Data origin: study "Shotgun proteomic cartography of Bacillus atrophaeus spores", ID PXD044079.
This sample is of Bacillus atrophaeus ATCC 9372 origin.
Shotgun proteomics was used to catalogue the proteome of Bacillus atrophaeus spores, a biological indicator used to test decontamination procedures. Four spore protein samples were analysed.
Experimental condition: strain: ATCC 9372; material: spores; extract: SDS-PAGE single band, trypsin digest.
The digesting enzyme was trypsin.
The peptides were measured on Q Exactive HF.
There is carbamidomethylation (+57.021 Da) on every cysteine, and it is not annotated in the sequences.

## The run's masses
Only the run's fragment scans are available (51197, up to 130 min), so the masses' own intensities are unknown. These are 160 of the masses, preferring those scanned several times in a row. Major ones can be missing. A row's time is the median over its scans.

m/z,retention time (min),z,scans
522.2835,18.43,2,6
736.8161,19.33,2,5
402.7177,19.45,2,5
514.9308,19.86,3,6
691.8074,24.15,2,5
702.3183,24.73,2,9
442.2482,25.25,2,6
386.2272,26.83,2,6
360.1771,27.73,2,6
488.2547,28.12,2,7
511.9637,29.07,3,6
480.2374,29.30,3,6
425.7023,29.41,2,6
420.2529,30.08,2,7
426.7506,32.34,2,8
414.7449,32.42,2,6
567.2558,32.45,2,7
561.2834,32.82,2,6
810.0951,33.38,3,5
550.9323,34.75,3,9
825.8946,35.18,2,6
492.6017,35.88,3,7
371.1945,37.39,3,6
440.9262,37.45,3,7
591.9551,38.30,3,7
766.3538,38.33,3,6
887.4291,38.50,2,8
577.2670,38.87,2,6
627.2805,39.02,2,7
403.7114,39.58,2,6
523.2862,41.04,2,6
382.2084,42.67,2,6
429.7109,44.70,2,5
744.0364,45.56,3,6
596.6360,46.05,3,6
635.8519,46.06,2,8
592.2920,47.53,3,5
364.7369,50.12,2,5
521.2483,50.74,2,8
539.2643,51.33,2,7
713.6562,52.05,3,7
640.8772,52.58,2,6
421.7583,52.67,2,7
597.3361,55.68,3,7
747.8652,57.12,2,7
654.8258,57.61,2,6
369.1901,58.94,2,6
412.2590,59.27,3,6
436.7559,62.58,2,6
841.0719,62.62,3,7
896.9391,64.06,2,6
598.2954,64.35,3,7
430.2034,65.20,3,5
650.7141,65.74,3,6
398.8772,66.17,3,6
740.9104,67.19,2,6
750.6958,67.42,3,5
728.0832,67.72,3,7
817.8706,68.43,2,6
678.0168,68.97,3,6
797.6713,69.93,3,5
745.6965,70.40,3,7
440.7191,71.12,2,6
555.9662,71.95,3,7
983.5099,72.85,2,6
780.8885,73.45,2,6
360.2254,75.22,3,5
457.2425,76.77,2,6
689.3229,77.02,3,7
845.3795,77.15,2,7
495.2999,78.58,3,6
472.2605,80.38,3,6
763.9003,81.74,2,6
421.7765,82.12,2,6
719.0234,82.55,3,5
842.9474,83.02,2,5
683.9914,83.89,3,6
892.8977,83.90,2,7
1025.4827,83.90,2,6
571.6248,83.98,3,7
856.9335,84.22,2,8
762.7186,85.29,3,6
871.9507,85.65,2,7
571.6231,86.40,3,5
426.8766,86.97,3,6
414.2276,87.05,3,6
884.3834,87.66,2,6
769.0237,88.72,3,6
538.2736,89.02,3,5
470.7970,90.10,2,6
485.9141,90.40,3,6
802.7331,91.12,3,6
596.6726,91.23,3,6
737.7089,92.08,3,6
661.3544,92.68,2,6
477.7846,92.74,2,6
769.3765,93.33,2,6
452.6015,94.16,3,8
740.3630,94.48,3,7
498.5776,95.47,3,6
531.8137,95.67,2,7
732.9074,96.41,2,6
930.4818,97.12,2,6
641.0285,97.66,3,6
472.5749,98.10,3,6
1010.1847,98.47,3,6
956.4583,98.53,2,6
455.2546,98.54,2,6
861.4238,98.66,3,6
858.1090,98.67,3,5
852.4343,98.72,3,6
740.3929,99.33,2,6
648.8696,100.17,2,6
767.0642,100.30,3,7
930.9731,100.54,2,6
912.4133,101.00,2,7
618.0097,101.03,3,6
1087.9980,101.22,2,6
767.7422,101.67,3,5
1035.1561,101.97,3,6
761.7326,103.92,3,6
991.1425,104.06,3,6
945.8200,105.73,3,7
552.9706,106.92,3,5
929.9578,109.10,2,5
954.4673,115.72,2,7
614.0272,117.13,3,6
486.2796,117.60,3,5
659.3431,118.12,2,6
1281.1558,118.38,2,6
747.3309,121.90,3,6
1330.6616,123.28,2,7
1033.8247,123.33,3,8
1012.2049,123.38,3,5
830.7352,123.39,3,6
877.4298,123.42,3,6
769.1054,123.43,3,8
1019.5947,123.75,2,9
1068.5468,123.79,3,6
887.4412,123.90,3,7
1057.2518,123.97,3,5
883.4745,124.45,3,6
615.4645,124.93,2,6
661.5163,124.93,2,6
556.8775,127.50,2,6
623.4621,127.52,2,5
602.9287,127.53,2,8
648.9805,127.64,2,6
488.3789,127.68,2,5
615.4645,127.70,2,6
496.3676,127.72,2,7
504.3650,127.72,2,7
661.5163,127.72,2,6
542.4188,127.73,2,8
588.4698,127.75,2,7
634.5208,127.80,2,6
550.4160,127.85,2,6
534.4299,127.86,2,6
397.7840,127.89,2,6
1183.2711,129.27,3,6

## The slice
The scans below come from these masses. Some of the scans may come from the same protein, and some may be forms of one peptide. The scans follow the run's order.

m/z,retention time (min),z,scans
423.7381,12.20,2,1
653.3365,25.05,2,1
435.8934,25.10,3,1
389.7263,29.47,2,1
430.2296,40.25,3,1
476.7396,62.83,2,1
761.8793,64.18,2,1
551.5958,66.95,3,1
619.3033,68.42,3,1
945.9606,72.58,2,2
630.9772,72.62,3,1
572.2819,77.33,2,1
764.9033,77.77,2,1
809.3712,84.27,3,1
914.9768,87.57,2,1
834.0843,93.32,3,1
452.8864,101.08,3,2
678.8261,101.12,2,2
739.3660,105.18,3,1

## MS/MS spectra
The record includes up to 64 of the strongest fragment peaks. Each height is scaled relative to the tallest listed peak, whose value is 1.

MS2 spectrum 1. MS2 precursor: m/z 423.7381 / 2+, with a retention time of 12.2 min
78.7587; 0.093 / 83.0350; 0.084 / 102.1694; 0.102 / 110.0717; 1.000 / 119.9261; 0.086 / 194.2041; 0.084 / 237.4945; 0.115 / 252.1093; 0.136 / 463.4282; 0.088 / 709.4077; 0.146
Candidate: HNGLIHR
Match confidence: fairly high
Source protein: Nucleoside triphosphate/diphosphate phosphatase (BATR1942_01915, A0ABN3ZB24)
Peak annotations: 110.0717: imm(H), 252.1093: b2, 709.4077: y6

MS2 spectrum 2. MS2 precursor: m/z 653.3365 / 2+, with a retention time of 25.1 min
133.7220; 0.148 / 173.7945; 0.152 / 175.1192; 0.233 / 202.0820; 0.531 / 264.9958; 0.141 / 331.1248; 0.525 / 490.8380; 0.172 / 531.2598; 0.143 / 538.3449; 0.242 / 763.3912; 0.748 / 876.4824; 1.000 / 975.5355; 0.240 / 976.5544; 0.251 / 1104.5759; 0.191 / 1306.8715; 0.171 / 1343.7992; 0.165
Candidate: SNEVLTETKER
Match confidence: high
Source protein: Ribosome-recycling factor (frr, A0ABM5LWC9)
Peak annotations: 175.1192: y1, 202.0820: b2, 331.1248: b3, 763.3912: y6, 876.4824: y7, 975.5355: y8, 1104.5759: y9

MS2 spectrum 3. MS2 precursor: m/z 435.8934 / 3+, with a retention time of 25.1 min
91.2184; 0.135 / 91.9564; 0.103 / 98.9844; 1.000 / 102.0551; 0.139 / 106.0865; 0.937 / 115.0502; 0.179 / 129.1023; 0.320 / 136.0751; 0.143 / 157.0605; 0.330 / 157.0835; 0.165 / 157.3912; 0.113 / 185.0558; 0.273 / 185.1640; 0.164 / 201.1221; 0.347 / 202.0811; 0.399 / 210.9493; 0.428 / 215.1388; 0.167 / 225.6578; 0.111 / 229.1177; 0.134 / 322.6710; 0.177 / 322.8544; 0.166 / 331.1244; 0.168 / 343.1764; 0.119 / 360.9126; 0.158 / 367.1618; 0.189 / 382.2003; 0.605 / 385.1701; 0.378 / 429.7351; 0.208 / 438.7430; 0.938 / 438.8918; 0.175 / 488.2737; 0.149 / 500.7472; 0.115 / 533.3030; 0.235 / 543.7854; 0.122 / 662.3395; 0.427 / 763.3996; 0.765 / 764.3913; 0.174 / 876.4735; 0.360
Same neutral mass as scan 2, at another charge and at about the same time. Shared peaks include scan 2's b2, b3, y6 and y7.
Candidate: SNEVLTETKER
Match confidence: high
Source protein: Ribosome-recycling factor (frr, A0ABM5LWC9)
Peak annotations: 102.0551: imm(E), 185.0558: b2-NH3, 201.1221: EV-CO internal, 202.0811: b2, 215.1388: LT internal, 229.1177: EV internal, 322.6710: y5-H2O^2, 331.1244: b3, 382.2003: y6^2, 429.7351: y7-H2O^2, 438.7430: y7^2, 488.2737: y8^2, 533.3030: y4, 543.7854: y9-H2O^2, 662.3395: y5, 763.3996: y6, 876.4735: y7

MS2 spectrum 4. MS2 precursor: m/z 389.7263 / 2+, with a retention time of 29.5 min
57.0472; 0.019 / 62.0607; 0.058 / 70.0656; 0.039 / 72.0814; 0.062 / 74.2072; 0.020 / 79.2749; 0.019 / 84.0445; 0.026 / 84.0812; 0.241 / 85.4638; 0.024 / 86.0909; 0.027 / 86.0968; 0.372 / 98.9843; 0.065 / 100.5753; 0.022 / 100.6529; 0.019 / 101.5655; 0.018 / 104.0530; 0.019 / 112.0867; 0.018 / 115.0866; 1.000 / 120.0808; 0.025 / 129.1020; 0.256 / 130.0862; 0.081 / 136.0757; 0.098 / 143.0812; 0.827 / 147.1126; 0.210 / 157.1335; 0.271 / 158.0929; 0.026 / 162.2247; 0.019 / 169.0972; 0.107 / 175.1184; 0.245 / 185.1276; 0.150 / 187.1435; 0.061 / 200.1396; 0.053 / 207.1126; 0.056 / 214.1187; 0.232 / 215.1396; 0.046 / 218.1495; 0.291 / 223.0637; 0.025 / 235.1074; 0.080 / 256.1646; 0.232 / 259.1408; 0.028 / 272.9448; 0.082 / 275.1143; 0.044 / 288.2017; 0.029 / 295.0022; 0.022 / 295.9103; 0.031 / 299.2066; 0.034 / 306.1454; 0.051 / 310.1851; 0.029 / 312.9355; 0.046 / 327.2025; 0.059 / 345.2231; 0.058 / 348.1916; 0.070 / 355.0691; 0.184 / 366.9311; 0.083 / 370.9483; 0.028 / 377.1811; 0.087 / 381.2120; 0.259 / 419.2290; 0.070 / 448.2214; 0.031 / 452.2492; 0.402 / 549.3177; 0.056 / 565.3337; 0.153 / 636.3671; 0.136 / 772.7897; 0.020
Candidate: AAAIAYAK
Match confidence: high
Source protein: NAD(P)-dependent dehydrogenase (BATR1942_02325, A0ABM5LUN3)
Peak annotations: 84.0812: imm(K-NH3), 86.0968: imm(L/I), 115.0866: a2, 129.1020: y1-H2O, 130.0862: y1-NH3, 136.0757: imm(Y), 143.0812: b2, 147.1126: y1, 157.1335: AI-CO internal, 185.1276: AI internal, 200.1396: y2-H2O, 207.1126: AY-CO internal, 214.1187: b3, 218.1495: y2, 235.1074: AY internal, 256.1646: AAI internal, 299.2066: a4, 306.1454: AYA internal, 327.2025: b4, 348.1916: IAY internal, 381.2120: y3, 419.2290: AIAY internal, 452.2492: y4, 565.3337: y5, 636.3671: y6

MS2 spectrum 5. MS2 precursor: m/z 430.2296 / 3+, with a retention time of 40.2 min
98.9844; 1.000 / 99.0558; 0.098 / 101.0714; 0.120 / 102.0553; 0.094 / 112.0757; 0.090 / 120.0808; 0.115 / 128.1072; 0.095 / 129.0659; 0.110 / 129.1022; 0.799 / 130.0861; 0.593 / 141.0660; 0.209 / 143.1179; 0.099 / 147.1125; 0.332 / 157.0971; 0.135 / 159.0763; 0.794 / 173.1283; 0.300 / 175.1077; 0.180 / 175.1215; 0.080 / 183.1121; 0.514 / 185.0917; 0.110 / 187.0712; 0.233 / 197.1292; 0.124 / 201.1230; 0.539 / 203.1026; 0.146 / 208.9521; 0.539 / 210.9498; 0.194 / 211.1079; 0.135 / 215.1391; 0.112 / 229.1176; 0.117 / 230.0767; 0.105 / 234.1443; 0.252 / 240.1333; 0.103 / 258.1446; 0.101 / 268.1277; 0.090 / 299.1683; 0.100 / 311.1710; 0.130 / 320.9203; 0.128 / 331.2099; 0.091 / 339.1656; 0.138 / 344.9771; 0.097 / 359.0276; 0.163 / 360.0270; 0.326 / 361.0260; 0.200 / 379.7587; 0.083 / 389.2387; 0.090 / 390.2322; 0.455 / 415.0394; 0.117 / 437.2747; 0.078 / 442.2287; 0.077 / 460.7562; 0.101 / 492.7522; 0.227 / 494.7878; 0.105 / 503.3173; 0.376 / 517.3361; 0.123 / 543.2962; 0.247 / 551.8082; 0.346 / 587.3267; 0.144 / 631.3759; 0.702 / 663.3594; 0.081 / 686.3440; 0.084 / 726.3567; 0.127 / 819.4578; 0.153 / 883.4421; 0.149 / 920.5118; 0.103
Candidate: DANDDLKKLEK
Match confidence: high
Source protein: Ribosome-recycling factor (frr, A0ABM5LWC9)
Peak annotations: 102.0553: imm(E), 129.1022: y1-H2O, 130.0861: y1-NH3, 147.1125: y1, 159.0763: a2, 187.0712: b2, 258.1446: y2-H2O, 379.7587: y6^2, 389.2387: y3, 437.2747: y7^2, 494.7878: y8^2, 517.3361: y4, 543.2962: y9-NH3^2, 551.8082: y9^2, 587.3267: y10^2

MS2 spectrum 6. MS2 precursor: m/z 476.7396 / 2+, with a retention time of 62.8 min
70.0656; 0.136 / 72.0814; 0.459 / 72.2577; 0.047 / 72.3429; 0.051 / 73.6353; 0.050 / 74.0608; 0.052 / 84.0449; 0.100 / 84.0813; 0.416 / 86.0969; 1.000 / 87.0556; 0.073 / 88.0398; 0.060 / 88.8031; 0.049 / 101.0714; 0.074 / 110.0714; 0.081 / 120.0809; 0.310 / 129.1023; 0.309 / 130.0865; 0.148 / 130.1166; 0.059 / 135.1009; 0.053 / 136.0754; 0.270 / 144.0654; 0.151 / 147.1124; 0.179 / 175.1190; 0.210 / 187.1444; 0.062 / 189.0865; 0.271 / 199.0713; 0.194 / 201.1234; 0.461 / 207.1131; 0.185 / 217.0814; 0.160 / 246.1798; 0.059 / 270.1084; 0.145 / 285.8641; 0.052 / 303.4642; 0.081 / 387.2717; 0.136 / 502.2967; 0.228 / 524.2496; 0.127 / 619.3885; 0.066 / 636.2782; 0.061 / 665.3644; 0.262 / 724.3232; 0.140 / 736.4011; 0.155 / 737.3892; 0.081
Candidate: DTAYDVIR
Match confidence: high
Source protein: Glycerophosphoryl diester phosphodiesterase (BATR1942_10395, A0ABM5LYK2)
Peak annotations: 72.0814: imm(V), 74.0608: imm(T), 86.0969: imm(L/I), 88.0398: a1, 136.0754: imm(Y), 175.1190: y1, 189.0865: a2, 199.0713: b2-H2O, 217.0814: b2, 270.1084: b3-H2O, 387.2717: y3, 502.2967: y4, 665.3644: y5, 736.4011: y6

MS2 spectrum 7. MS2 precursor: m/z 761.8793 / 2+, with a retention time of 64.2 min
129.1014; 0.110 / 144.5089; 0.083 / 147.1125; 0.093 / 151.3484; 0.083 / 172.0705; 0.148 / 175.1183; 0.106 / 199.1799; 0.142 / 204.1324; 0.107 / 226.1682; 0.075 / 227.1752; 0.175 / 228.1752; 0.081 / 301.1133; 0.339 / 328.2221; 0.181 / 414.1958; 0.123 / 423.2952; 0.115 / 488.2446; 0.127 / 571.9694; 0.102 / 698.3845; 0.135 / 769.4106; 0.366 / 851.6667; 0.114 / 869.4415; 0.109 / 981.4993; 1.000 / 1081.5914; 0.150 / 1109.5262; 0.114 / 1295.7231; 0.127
Candidate: NGELQPDAPLPSER
Match confidence: high
Source protein: Transcriptional regulator (GntR family) protein (BATR1942_15420, A0ABM5M1K2)
Peak annotations: 172.0705: b2, 175.1183: y1, 301.1133: b3, 414.1958: b4, 488.2446: y4, 698.3845: y6, 769.4106: y7, 981.4993: y9
Probably mixed in: LITLVIEAAHKEGK/2 at m/z 761.45, with 147.1125: y1, 204.1324: y2, 227.1752: b2, 328.2221: b3, 869.4415: y8, 1081.5914: y10, 1295.7231: y12

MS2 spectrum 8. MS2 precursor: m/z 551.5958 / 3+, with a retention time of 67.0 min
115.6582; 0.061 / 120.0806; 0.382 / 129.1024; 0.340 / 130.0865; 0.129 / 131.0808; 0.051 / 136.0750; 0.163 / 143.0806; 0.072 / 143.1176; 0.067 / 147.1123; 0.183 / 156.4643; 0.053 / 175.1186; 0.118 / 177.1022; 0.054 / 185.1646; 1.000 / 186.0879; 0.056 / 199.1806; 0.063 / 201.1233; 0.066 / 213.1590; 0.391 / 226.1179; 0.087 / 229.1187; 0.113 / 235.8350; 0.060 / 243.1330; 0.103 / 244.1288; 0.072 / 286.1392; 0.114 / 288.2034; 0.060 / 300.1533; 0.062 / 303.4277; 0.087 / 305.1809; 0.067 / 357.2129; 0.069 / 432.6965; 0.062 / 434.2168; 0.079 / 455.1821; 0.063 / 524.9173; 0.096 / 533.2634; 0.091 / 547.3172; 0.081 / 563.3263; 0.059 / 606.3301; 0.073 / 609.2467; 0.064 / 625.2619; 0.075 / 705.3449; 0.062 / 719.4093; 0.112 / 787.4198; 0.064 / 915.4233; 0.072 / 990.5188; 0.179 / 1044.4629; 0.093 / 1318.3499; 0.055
Candidate: no confident match

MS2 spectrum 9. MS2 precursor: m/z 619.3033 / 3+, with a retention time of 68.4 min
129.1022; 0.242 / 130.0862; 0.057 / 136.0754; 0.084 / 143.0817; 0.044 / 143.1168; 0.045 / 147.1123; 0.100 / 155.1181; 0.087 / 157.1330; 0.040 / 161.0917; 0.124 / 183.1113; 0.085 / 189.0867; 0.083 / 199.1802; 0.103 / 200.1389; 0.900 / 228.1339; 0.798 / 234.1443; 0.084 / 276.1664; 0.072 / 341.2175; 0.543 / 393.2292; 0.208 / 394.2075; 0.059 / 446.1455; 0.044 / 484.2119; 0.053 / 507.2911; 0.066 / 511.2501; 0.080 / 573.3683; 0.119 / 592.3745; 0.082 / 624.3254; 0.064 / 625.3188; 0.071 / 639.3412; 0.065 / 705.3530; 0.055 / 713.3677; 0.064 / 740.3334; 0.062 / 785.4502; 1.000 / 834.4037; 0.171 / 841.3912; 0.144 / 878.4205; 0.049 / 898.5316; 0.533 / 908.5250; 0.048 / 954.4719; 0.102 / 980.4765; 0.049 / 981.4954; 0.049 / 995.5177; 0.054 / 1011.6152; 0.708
Candidate: TSNEDVQKLTDEYVSK
Match confidence: fairly high
Source protein: Ribosome-recycling factor (frr, A0ABM5LWC9)
Peak annotations: 129.1022: y1-H2O, 130.0862: y1-NH3, 136.0754: imm(Y), 147.1123: y1, 161.0917: a2, 189.0867: b2, 234.1443: y2, 625.3188: y5, 740.3334: y6, 834.4037: y14^2, 841.3912: y7, 954.4719: y8

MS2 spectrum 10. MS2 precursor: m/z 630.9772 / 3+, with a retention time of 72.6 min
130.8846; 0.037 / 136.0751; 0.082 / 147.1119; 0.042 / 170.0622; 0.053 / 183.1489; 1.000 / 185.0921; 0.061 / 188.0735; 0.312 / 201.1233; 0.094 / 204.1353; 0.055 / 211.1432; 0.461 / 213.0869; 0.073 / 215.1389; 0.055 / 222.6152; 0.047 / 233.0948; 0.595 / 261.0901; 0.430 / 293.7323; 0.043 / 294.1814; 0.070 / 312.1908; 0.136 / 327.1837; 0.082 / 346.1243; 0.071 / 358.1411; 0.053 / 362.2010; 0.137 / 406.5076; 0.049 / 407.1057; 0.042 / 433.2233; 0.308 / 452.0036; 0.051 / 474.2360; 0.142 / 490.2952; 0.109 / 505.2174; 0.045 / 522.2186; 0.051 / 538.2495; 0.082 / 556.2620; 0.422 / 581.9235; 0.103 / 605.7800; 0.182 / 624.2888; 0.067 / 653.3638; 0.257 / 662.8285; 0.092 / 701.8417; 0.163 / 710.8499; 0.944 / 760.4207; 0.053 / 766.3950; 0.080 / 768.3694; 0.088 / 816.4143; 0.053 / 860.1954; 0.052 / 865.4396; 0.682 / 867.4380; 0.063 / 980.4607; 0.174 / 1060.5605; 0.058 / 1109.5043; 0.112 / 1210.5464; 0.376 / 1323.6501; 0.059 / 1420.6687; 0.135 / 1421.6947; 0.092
Candidate: MEPLPLTEDPDYKGTGK
Match confidence: high
Source protein: NAD(P)-dependent dehydrogenase (BATR1942_02325, A0ABM5LUN3)
Peak annotations: 136.0751: imm(Y), 147.1119: y1, 183.1489: PL-CO internal, 185.0921: DP-CO internal, 204.1353: y2, 211.1432: PL internal, 213.0869: DP internal, 215.1389: LT internal, 233.0948: a2, 261.0901: b2, 294.1814: PLT-H2O internal, 312.1908: PLT internal, 327.1837: y6^2, 346.1243: TED internal, 358.1411: b3, 362.2010: y4, 433.2233: y8^2, 490.2952: y5, 556.2620: PLTED internal, 605.7800: y11^2, 653.3638: y6, 701.8417: y13-H2O^2, 710.8499: y13^2, 865.4396: y8, 980.4607: y9, 1109.5043: y10, 1210.5464: y11, 1323.6501: y12, 1420.6687: y13

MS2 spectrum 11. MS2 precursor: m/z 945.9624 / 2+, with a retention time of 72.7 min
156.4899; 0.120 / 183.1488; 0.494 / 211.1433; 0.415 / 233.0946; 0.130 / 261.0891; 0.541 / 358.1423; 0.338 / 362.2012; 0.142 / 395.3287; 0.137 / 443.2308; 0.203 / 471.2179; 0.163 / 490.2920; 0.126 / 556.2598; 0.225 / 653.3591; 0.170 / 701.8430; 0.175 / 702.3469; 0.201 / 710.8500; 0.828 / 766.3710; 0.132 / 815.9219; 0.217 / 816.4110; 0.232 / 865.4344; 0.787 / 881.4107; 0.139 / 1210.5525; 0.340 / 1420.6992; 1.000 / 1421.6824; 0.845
The same neutral mass as scan 10, at another charge and at about the same time. Recurring here: that scan's b3, y4, y5, y6, y8, y11, y13 and y13^2.
Candidate: MEPLPLTEDPDYKGTGK
Match confidence: high
Source protein: NAD(P)-dependent dehydrogenase (BATR1942_02325, A0ABM5LUN3)
Peak annotations: 183.1488: PL-CO internal, 211.1433: PL internal, 233.0946: a2, 261.0891: b2, 358.1423: b3, 362.2012: y4, 443.2308: a4, 471.2179: b4, 490.2920: y5, 556.2598: PLTED internal, 653.3591: y6, 701.8430: y13-H2O^2, 702.3469: y13-NH3^2, 710.8500: y13^2, 815.9219: y15^2, 865.4344: y8, 1210.5525: y11, 1420.6992: y13

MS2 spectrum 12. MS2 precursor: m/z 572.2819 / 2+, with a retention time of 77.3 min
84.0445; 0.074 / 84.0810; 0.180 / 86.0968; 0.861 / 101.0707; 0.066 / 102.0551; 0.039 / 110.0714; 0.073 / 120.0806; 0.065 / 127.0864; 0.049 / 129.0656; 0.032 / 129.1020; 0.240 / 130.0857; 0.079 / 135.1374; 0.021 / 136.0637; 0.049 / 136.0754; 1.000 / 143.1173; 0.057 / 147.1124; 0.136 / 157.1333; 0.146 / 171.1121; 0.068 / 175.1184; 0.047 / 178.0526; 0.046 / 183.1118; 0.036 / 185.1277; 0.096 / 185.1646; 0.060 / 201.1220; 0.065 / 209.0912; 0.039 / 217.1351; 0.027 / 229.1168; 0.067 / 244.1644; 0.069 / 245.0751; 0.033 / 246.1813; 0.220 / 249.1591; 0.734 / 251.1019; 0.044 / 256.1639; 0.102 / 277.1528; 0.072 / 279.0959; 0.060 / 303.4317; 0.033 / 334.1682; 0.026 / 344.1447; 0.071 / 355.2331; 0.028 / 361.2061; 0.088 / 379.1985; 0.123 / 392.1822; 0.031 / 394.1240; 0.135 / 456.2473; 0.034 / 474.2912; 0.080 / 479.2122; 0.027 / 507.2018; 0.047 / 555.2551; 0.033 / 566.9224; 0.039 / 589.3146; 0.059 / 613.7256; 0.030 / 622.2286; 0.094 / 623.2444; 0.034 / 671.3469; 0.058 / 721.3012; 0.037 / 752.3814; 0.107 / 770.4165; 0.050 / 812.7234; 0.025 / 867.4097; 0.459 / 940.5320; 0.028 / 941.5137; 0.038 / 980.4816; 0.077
Candidate: YIDYDLDVK
Match confidence: high
Source protein: Nucleoside triphosphate/diphosphate phosphatase (BATR1942_01915, A0ABN3ZB24)
Peak annotations: 84.0810: imm(K-NH3), 86.0968: imm(L/I), 129.1020: y1-H2O, 130.0857: y1-NH3, 136.0754: imm(Y), 147.1124: y1, 201.1220: ID-CO internal, 229.1168: ID internal, 246.1813: y2, 249.1591: a2, 251.1019: DY-CO internal, 277.1528: b2, 279.0959: DY internal, 344.1447: DLD internal, 361.2061: y3, 392.1822: b3, 394.1240: DYD internal, 474.2912: y4, 555.2551: b4, 589.3146: y5, 752.3814: y6, 867.4097: y7, 980.4816: y8

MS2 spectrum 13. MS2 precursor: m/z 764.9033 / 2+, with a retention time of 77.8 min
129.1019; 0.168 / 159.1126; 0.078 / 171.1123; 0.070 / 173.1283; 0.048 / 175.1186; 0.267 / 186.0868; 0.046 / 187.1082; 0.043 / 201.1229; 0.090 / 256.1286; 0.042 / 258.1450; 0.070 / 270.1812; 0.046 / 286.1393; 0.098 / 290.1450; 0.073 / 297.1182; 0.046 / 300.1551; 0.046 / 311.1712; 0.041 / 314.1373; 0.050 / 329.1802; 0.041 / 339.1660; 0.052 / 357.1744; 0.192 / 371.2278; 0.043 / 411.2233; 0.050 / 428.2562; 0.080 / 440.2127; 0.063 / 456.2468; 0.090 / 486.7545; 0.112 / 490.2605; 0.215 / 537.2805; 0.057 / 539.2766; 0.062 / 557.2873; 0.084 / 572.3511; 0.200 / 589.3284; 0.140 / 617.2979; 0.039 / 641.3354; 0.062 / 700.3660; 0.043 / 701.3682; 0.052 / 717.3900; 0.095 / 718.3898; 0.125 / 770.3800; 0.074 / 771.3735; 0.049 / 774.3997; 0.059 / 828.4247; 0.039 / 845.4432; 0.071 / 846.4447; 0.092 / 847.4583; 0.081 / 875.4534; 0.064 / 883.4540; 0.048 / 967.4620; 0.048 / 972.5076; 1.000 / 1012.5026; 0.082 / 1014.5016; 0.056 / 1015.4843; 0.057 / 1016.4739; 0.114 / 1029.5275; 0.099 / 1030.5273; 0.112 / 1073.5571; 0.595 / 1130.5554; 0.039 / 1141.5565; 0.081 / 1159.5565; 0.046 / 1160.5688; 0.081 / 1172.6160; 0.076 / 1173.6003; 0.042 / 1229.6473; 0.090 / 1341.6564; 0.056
Candidate: ADLGVTPTSDGNIIR
Match confidence: high
Source protein: Ribosome-recycling factor (frr, A0ABM5LWC9)
Peak annotations: 171.1123: LG internal, 173.1283: VT-CO internal, 175.1186: y1, 201.1229: VT internal, 258.1450: GVT internal, 270.1812: LGV internal, 286.1393: DLG internal, 300.1551: b3, 329.1802: a4, 339.1660: b4-H2O, 357.1744: b4, 371.2278: LGVT internal, 456.2468: b5, 486.7545: y9^2, 537.2805: y10^2, 539.2766: b6-H2O, 557.2873: b6, 572.3511: y5, 774.3997: y7, 875.4534: y8, 972.5076: y9, 1073.5571: y10, 1172.6160: y11, 1229.6473: y12

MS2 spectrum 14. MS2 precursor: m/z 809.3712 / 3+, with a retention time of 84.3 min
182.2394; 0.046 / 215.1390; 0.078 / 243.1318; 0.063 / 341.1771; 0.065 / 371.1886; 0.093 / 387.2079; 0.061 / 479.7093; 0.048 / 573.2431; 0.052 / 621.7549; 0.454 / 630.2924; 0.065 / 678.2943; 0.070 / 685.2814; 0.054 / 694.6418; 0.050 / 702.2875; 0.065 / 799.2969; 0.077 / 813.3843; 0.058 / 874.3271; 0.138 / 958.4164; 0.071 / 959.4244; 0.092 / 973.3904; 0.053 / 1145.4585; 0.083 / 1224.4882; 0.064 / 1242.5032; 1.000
Candidate: IEQAGADCLLIPGDVGDEEHCK
Match confidence: fairly high
Source protein: NAD(P)-dependent dehydrogenase (BATR1942_02325, A0ABM5LUN3)
Peak annotations: 215.1390: a2, 243.1318: b2, 371.1886: b3, 573.2431: y4, 621.7549: y11^2, 678.2943: y12^2, 702.2875: y5, 799.2969: y6-H2O, 874.3271: y7, 958.4164: b9, 973.3904: y8, 1145.4585: y10, 1224.4882: y11-H2O, 1242.5032: y11

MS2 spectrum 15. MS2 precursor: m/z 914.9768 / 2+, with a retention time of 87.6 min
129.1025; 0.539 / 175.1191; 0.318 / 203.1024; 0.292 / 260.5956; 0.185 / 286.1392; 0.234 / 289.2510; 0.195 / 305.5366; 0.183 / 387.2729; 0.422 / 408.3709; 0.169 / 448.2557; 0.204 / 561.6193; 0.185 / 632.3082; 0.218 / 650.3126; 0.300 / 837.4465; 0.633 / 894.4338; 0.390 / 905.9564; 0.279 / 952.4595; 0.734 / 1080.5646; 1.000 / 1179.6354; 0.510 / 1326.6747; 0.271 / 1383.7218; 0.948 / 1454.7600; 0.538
Candidate: TTTAAGFVKDTAYDVIR
Match confidence: high
Source protein: Glycerophosphoryl diester phosphodiesterase (BATR1942_10395, A0ABM5LYK2)
Peak annotations: 175.1191: y1, 203.1024: b2, 286.1392: b3-H2O, 387.2729: y3, 632.3082: b7-H2O, 650.3126: b7, 837.4465: y7, 1080.5646: y9, 1179.6354: y10, 1383.7218: y12, 1454.7600: y13

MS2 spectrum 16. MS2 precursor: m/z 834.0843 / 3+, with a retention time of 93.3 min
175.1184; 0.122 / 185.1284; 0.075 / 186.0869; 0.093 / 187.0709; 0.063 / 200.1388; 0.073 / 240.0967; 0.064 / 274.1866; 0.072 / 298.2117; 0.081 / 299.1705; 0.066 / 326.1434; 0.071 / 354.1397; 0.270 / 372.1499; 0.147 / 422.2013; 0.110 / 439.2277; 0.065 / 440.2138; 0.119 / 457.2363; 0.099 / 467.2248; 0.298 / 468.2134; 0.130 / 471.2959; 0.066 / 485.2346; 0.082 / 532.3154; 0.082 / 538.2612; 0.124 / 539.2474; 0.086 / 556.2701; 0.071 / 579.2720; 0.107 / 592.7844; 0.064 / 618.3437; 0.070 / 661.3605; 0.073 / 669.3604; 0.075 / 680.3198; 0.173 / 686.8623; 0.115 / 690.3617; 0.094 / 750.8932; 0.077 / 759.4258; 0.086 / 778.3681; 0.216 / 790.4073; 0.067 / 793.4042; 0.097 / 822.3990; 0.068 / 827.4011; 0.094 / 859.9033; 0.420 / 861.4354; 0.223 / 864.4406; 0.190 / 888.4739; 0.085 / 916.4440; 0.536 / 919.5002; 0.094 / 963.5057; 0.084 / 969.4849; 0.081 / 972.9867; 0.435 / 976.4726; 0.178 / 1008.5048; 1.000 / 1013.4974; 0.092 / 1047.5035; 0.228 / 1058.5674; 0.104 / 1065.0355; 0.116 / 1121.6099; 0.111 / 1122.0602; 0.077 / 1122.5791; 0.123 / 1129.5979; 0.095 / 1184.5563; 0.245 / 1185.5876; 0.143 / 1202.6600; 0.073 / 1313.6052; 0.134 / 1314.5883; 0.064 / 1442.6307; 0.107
Candidate: EGANIAILYLEEHADAEETKQR
Match confidence: high
Source protein: NAD(P)-dependent dehydrogenase (BATR1942_02325, A0ABM5LUN3)
Peak annotations: 175.1184: y1, 185.1284: IA internal, 186.0869: AN internal, 187.0709: b2, 240.0967: b3-H2O, 298.2117: IAI internal, 299.1705: ANI internal, 354.1397: b4-H2O, 372.1499: b4, 457.2363: a5, 467.2248: b5-H2O, 468.2134: b5-NH3, 485.2346: b5, 532.3154: y4, 538.2612: b6-H2O, 539.2474: b6-NH3, 556.2701: b6, 592.7844: y10^2, 661.3605: y5, 669.3604: b7, 778.3681: y13^2, 790.4073: y6, 859.9033: y14^2, 861.4354: y7, 916.4440: y15^2, 972.9867: y16^2, 976.4726: y8, 1008.5048: y17^2, 1047.5035: y9, 1058.5674: b10, 1065.0355: y18^2, 1122.0602: y19^2, 1184.5563: y10, 1313.6052: y11, 1442.6307: y12

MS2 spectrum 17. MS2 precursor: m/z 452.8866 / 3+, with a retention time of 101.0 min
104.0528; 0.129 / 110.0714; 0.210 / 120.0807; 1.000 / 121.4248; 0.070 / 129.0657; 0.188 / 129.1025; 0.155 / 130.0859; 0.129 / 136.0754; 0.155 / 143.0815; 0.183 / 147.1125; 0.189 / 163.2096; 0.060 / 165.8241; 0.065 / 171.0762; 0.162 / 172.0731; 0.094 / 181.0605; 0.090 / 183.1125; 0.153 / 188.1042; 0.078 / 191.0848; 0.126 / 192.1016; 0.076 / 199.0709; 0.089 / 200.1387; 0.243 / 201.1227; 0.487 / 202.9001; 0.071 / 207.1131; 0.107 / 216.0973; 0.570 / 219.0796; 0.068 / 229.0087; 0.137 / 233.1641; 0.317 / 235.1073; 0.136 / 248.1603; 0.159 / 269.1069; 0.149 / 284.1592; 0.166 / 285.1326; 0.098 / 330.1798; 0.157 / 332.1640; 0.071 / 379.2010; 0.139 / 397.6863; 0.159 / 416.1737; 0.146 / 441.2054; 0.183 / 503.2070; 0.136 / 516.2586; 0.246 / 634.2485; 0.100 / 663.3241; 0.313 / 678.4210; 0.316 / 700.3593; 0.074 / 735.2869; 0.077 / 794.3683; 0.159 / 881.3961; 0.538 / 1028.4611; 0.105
Candidate: TNLFSMFHMTK
Match confidence: high
Source protein: NAD(P)-dependent dehydrogenase (BATR1942_02325, A0ABM5LUN3)
Peak annotations: 104.0528: imm(M), 110.0714: imm(H), 120.0807: imm(F), 129.1025: y1-H2O, 130.0859: y1-NH3, 147.1125: y1, 188.1042: a2, 191.0848: SM-CO internal, 199.0709: b2-NH3, 207.1131: FS-CO internal, 216.0973: b2, 219.0796: SM internal, 235.1073: FS internal, 248.1603: y2, 269.1069: HM internal, 285.1326: FH internal, 332.1640: y5^2, 379.2010: y3, 397.6863: y6^2, 416.1737: MFH internal, 441.2054: y7^2, 503.2070: SMFH internal, 516.2586: y4, 663.3241: y5, 794.3683: y6, 881.3961: y7, 1028.4611: y8

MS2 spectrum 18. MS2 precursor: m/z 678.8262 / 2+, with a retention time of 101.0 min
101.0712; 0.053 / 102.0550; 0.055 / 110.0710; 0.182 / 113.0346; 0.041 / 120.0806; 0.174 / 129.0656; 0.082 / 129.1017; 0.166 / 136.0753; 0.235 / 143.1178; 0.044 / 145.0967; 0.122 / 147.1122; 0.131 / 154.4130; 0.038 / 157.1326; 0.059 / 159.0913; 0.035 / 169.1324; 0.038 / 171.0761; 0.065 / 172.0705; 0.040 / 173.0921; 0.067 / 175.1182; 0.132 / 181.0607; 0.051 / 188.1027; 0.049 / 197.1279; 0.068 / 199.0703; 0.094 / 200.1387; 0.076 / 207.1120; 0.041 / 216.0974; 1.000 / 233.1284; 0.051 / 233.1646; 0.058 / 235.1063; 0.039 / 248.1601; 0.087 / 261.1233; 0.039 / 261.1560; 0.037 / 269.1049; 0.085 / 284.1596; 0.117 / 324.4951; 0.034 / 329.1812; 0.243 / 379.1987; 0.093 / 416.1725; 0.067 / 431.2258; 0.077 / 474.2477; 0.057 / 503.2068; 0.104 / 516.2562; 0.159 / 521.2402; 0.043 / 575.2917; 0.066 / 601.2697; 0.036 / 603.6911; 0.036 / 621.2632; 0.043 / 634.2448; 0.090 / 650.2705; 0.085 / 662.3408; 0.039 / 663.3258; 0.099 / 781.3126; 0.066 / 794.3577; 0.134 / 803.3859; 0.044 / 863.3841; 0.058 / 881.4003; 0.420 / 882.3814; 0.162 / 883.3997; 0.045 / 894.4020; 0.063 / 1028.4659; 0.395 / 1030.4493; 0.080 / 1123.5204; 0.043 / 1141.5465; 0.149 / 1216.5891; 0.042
The same neutral mass as scan 17, at another charge and at about the same time. Recurring here: scan 17's y1, y2, y3, y4, y5, y6, y7 and y8.
Candidate: TNLFSMFHMTK
Match confidence: high
Source protein: NAD(P)-dependent dehydrogenase (BATR1942_02325, A0ABM5LUN3)
Peak annotations: 110.0710: imm(H), 120.0806: imm(F), 129.1017: y1-H2O, 147.1122: y1, 188.1027: a2, 199.0703: b2-NH3, 207.1120: FS-CO internal, 216.0974: b2, 235.1063: FS internal, 248.1601: y2, 269.1049: HM internal, 329.1812: b3, 379.1987: y3, 416.1725: MFH internal, 503.2068: SMFH internal, 516.2562: y4, 663.3258: y5, 794.3577: y6, 863.3841: y7-H2O, 881.4003: y7, 1028.4659: y8, 1141.5465: y9

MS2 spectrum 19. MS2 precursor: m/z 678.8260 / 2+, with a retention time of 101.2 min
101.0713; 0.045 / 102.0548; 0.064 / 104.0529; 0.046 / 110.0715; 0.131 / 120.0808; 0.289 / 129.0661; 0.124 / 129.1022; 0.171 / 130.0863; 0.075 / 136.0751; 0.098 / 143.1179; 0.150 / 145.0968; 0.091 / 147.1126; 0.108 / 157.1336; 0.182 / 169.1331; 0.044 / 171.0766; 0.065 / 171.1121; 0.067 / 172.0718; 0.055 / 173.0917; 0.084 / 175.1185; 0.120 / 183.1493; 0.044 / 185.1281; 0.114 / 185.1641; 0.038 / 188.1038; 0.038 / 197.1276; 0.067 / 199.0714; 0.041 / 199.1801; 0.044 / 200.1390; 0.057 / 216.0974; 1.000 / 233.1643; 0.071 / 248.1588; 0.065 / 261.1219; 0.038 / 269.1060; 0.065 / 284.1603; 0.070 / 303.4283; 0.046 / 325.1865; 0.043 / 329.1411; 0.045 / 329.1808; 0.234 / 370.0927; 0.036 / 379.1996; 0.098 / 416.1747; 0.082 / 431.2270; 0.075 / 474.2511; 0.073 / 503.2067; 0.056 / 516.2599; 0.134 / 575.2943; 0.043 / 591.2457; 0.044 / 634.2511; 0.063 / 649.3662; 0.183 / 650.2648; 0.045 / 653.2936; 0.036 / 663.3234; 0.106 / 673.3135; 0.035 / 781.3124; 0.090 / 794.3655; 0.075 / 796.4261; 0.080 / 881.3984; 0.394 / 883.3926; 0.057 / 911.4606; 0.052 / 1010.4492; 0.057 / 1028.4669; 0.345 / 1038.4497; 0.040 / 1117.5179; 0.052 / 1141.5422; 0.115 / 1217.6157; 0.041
Same precursor as scan 18 and at about the same time. The peaks in common include scan 18's y2, y3, y4, y5, y6, y7, y8 and y9.
Candidate: TNLFSMFHMTK
Match confidence: high
Source protein: NAD(P)-dependent dehydrogenase (BATR1942_02325, A0ABM5LUN3)
Peak annotations: 104.0529: imm(M), 110.0715: imm(H), 120.0808: imm(F), 129.1022: y1-H2O, 130.0863: y1-NH3, 147.1126: y1, 188.1038: a2, 199.0714: b2-NH3, 216.0974: b2, 248.1588: y2, 269.1060: HM internal, 329.1808: b3, 379.1996: y3, 416.1747: MFH internal, 503.2067: SMFH internal, 516.2599: y4, 663.3234: y5, 794.3655: y6, 881.3984: y7, 1010.4492: y8-H2O, 1028.4669: y8, 1141.5422: y9

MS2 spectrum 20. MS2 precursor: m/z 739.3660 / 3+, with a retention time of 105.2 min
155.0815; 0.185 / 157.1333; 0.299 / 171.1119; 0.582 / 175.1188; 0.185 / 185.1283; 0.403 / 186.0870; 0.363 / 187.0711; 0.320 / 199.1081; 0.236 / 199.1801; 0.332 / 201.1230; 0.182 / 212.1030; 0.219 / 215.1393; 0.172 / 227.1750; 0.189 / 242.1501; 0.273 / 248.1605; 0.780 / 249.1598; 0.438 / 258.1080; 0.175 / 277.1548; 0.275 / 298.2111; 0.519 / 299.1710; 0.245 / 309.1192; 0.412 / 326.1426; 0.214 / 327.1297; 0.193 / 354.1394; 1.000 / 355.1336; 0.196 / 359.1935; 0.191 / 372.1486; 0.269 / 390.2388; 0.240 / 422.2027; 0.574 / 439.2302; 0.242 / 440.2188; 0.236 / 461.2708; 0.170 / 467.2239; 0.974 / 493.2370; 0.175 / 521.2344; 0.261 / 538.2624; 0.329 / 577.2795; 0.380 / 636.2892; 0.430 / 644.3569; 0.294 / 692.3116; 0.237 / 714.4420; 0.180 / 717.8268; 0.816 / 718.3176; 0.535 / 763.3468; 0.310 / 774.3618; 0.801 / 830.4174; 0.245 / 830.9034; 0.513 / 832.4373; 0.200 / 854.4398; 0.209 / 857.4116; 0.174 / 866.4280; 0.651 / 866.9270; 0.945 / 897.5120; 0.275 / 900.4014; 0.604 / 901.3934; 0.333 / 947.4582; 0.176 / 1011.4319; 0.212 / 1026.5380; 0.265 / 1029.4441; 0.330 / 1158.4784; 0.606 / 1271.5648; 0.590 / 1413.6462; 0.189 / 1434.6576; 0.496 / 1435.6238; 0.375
Relative to scan 16, this peptide measures about 284.15 Da lighter. The peaks in common include scan 16's b2 and b4. Moved by the same mass: that scan's y4 to 248.1605 (y2 here), y7 to 577.2795 (y5 here), y8 to 692.3116 (y6 here), y9 to 763.3468 (y7 here), y10 to 900.4014 (y8 here).
Candidate: EGANIAILYLEEHADAEETK
Match confidence: high
Source protein: NAD(P)-dependent dehydrogenase (BATR1942_02325, A0ABM5LUN3)
Peak annotations: 157.1333: IA-CO internal, 185.1283: IA internal, 186.0870: AN internal, 187.0711: b2, 199.1801: IL-CO internal, 227.1750: IL internal, 248.1605: y2, 249.1598: LY-CO internal, 258.1080: b3, 277.1548: LY internal, 298.2111: IAI internal, 299.1710: ANI internal, 354.1394: b4-H2O, 359.1935: y3-H2O, 372.1486: b4, 390.2388: ILY internal, 461.2708: AILY internal, 467.2239: b5-H2O, 538.2624: b6-H2O, 577.2795: y5, 636.2892: y11^2, 692.3116: y6, 717.8268: y12^2, 763.3468: y7, 774.3618: y13^2, 830.9034: y14^2, 857.4116: y15-H2O^2, 866.4280: y15^2, 866.9270: y15^2 13C, 900.4014: y8, 1011.4319: y9-H2O, 1029.4441: y9, 1158.4784: y10, 1271.5648: y11, 1434.6576: y12

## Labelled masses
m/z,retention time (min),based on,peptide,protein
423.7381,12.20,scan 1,HNGLIHR,Nucleoside triphosphate/diphosphate phosphatase (A0ABN3ZB24)
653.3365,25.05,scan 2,SNEVLTETKER,frr
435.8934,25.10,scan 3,SNEVLTETKER,frr
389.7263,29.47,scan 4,AAAIAYAK,NAD(P)-dependent dehydrogenase (A0ABM5LUN3)
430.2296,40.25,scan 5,DANDDLKKLEK,frr
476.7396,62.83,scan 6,DTAYDVIR,Glycerophosphoryl diester phosphodiesterase (A0ABM5LYK2)
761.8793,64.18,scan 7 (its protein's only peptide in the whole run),NGELQPDAPLPSER,Transcriptional regulator (GntR family) protein (A0ABM5M1K2) (rests on one peptide)
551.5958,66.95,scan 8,not assigned,-
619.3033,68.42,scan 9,TSNEDVQKLTDEYVSK,frr
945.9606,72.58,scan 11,MEPLPLTEDPDYKGTGK,NAD(P)-dependent dehydrogenase (A0ABM5LUN3)
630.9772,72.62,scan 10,MEPLPLTEDPDYKGTGK,NAD(P)-dependent dehydrogenase (A0ABM5LUN3)
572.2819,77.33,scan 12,YIDYDLDVK,Nucleoside triphosphate/diphosphate phosphatase (A0ABN3ZB24)
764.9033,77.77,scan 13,ADLGVTPTSDGNIIR,frr
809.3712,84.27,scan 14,IEQAGADCLLIPGDVGDEEHCK,NAD(P)-dependent dehydrogenase (A0ABM5LUN3)
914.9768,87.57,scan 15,TTTAAGFVKDTAYDVIR,Glycerophosphoryl diester phosphodiesterase (A0ABM5LYK2)
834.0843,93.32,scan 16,EGANIAILYLEEHADAEETKQR,NAD(P)-dependent dehydrogenase (A0ABM5LUN3)
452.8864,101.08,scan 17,TNLFSMFHMTK,NAD(P)-dependent dehydrogenase (A0ABM5LUN3)
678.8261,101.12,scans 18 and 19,TNLFSMFHMTK,NAD(P)-dependent dehydrogenase (A0ABM5LUN3)
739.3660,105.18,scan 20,EGANIAILYLEEHADAEETK,NAD(P)-dependent dehydrogenase (A0ABM5LUN3)

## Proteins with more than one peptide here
- Scans 1 and 12: 2 peptides of Nucleoside triphosphate/diphosphate phosphatase (BATR1942_01915, A0ABN3ZB24). These scans cover residues 17-23 and 101-109 of its 176 residues.
- Scans 2, 3, 5, 9 and 13: 4 peptides of Ribosome-recycling factor (frr, A0ABM5LWC9). These scans cover residues 2-12, 85-99, 134-144 and 155-170 of its 185 residues.
- Scans 4, 10, 11, 14, 16, 17, 18, 19 and 20: 6 peptides of NAD(P)-dependent dehydrogenase (BATR1942_02325, A0ABM5LUN3). These scans cover residues 26-42, 60-111 and 154-164 of its 289 residues.
- Scans 6 and 15: 2 peptides of Glycerophosphoryl diester phosphodiesterase (BATR1942_10395, A0ABM5LYK2). These scans cover residues 56-72 of its 247 residues.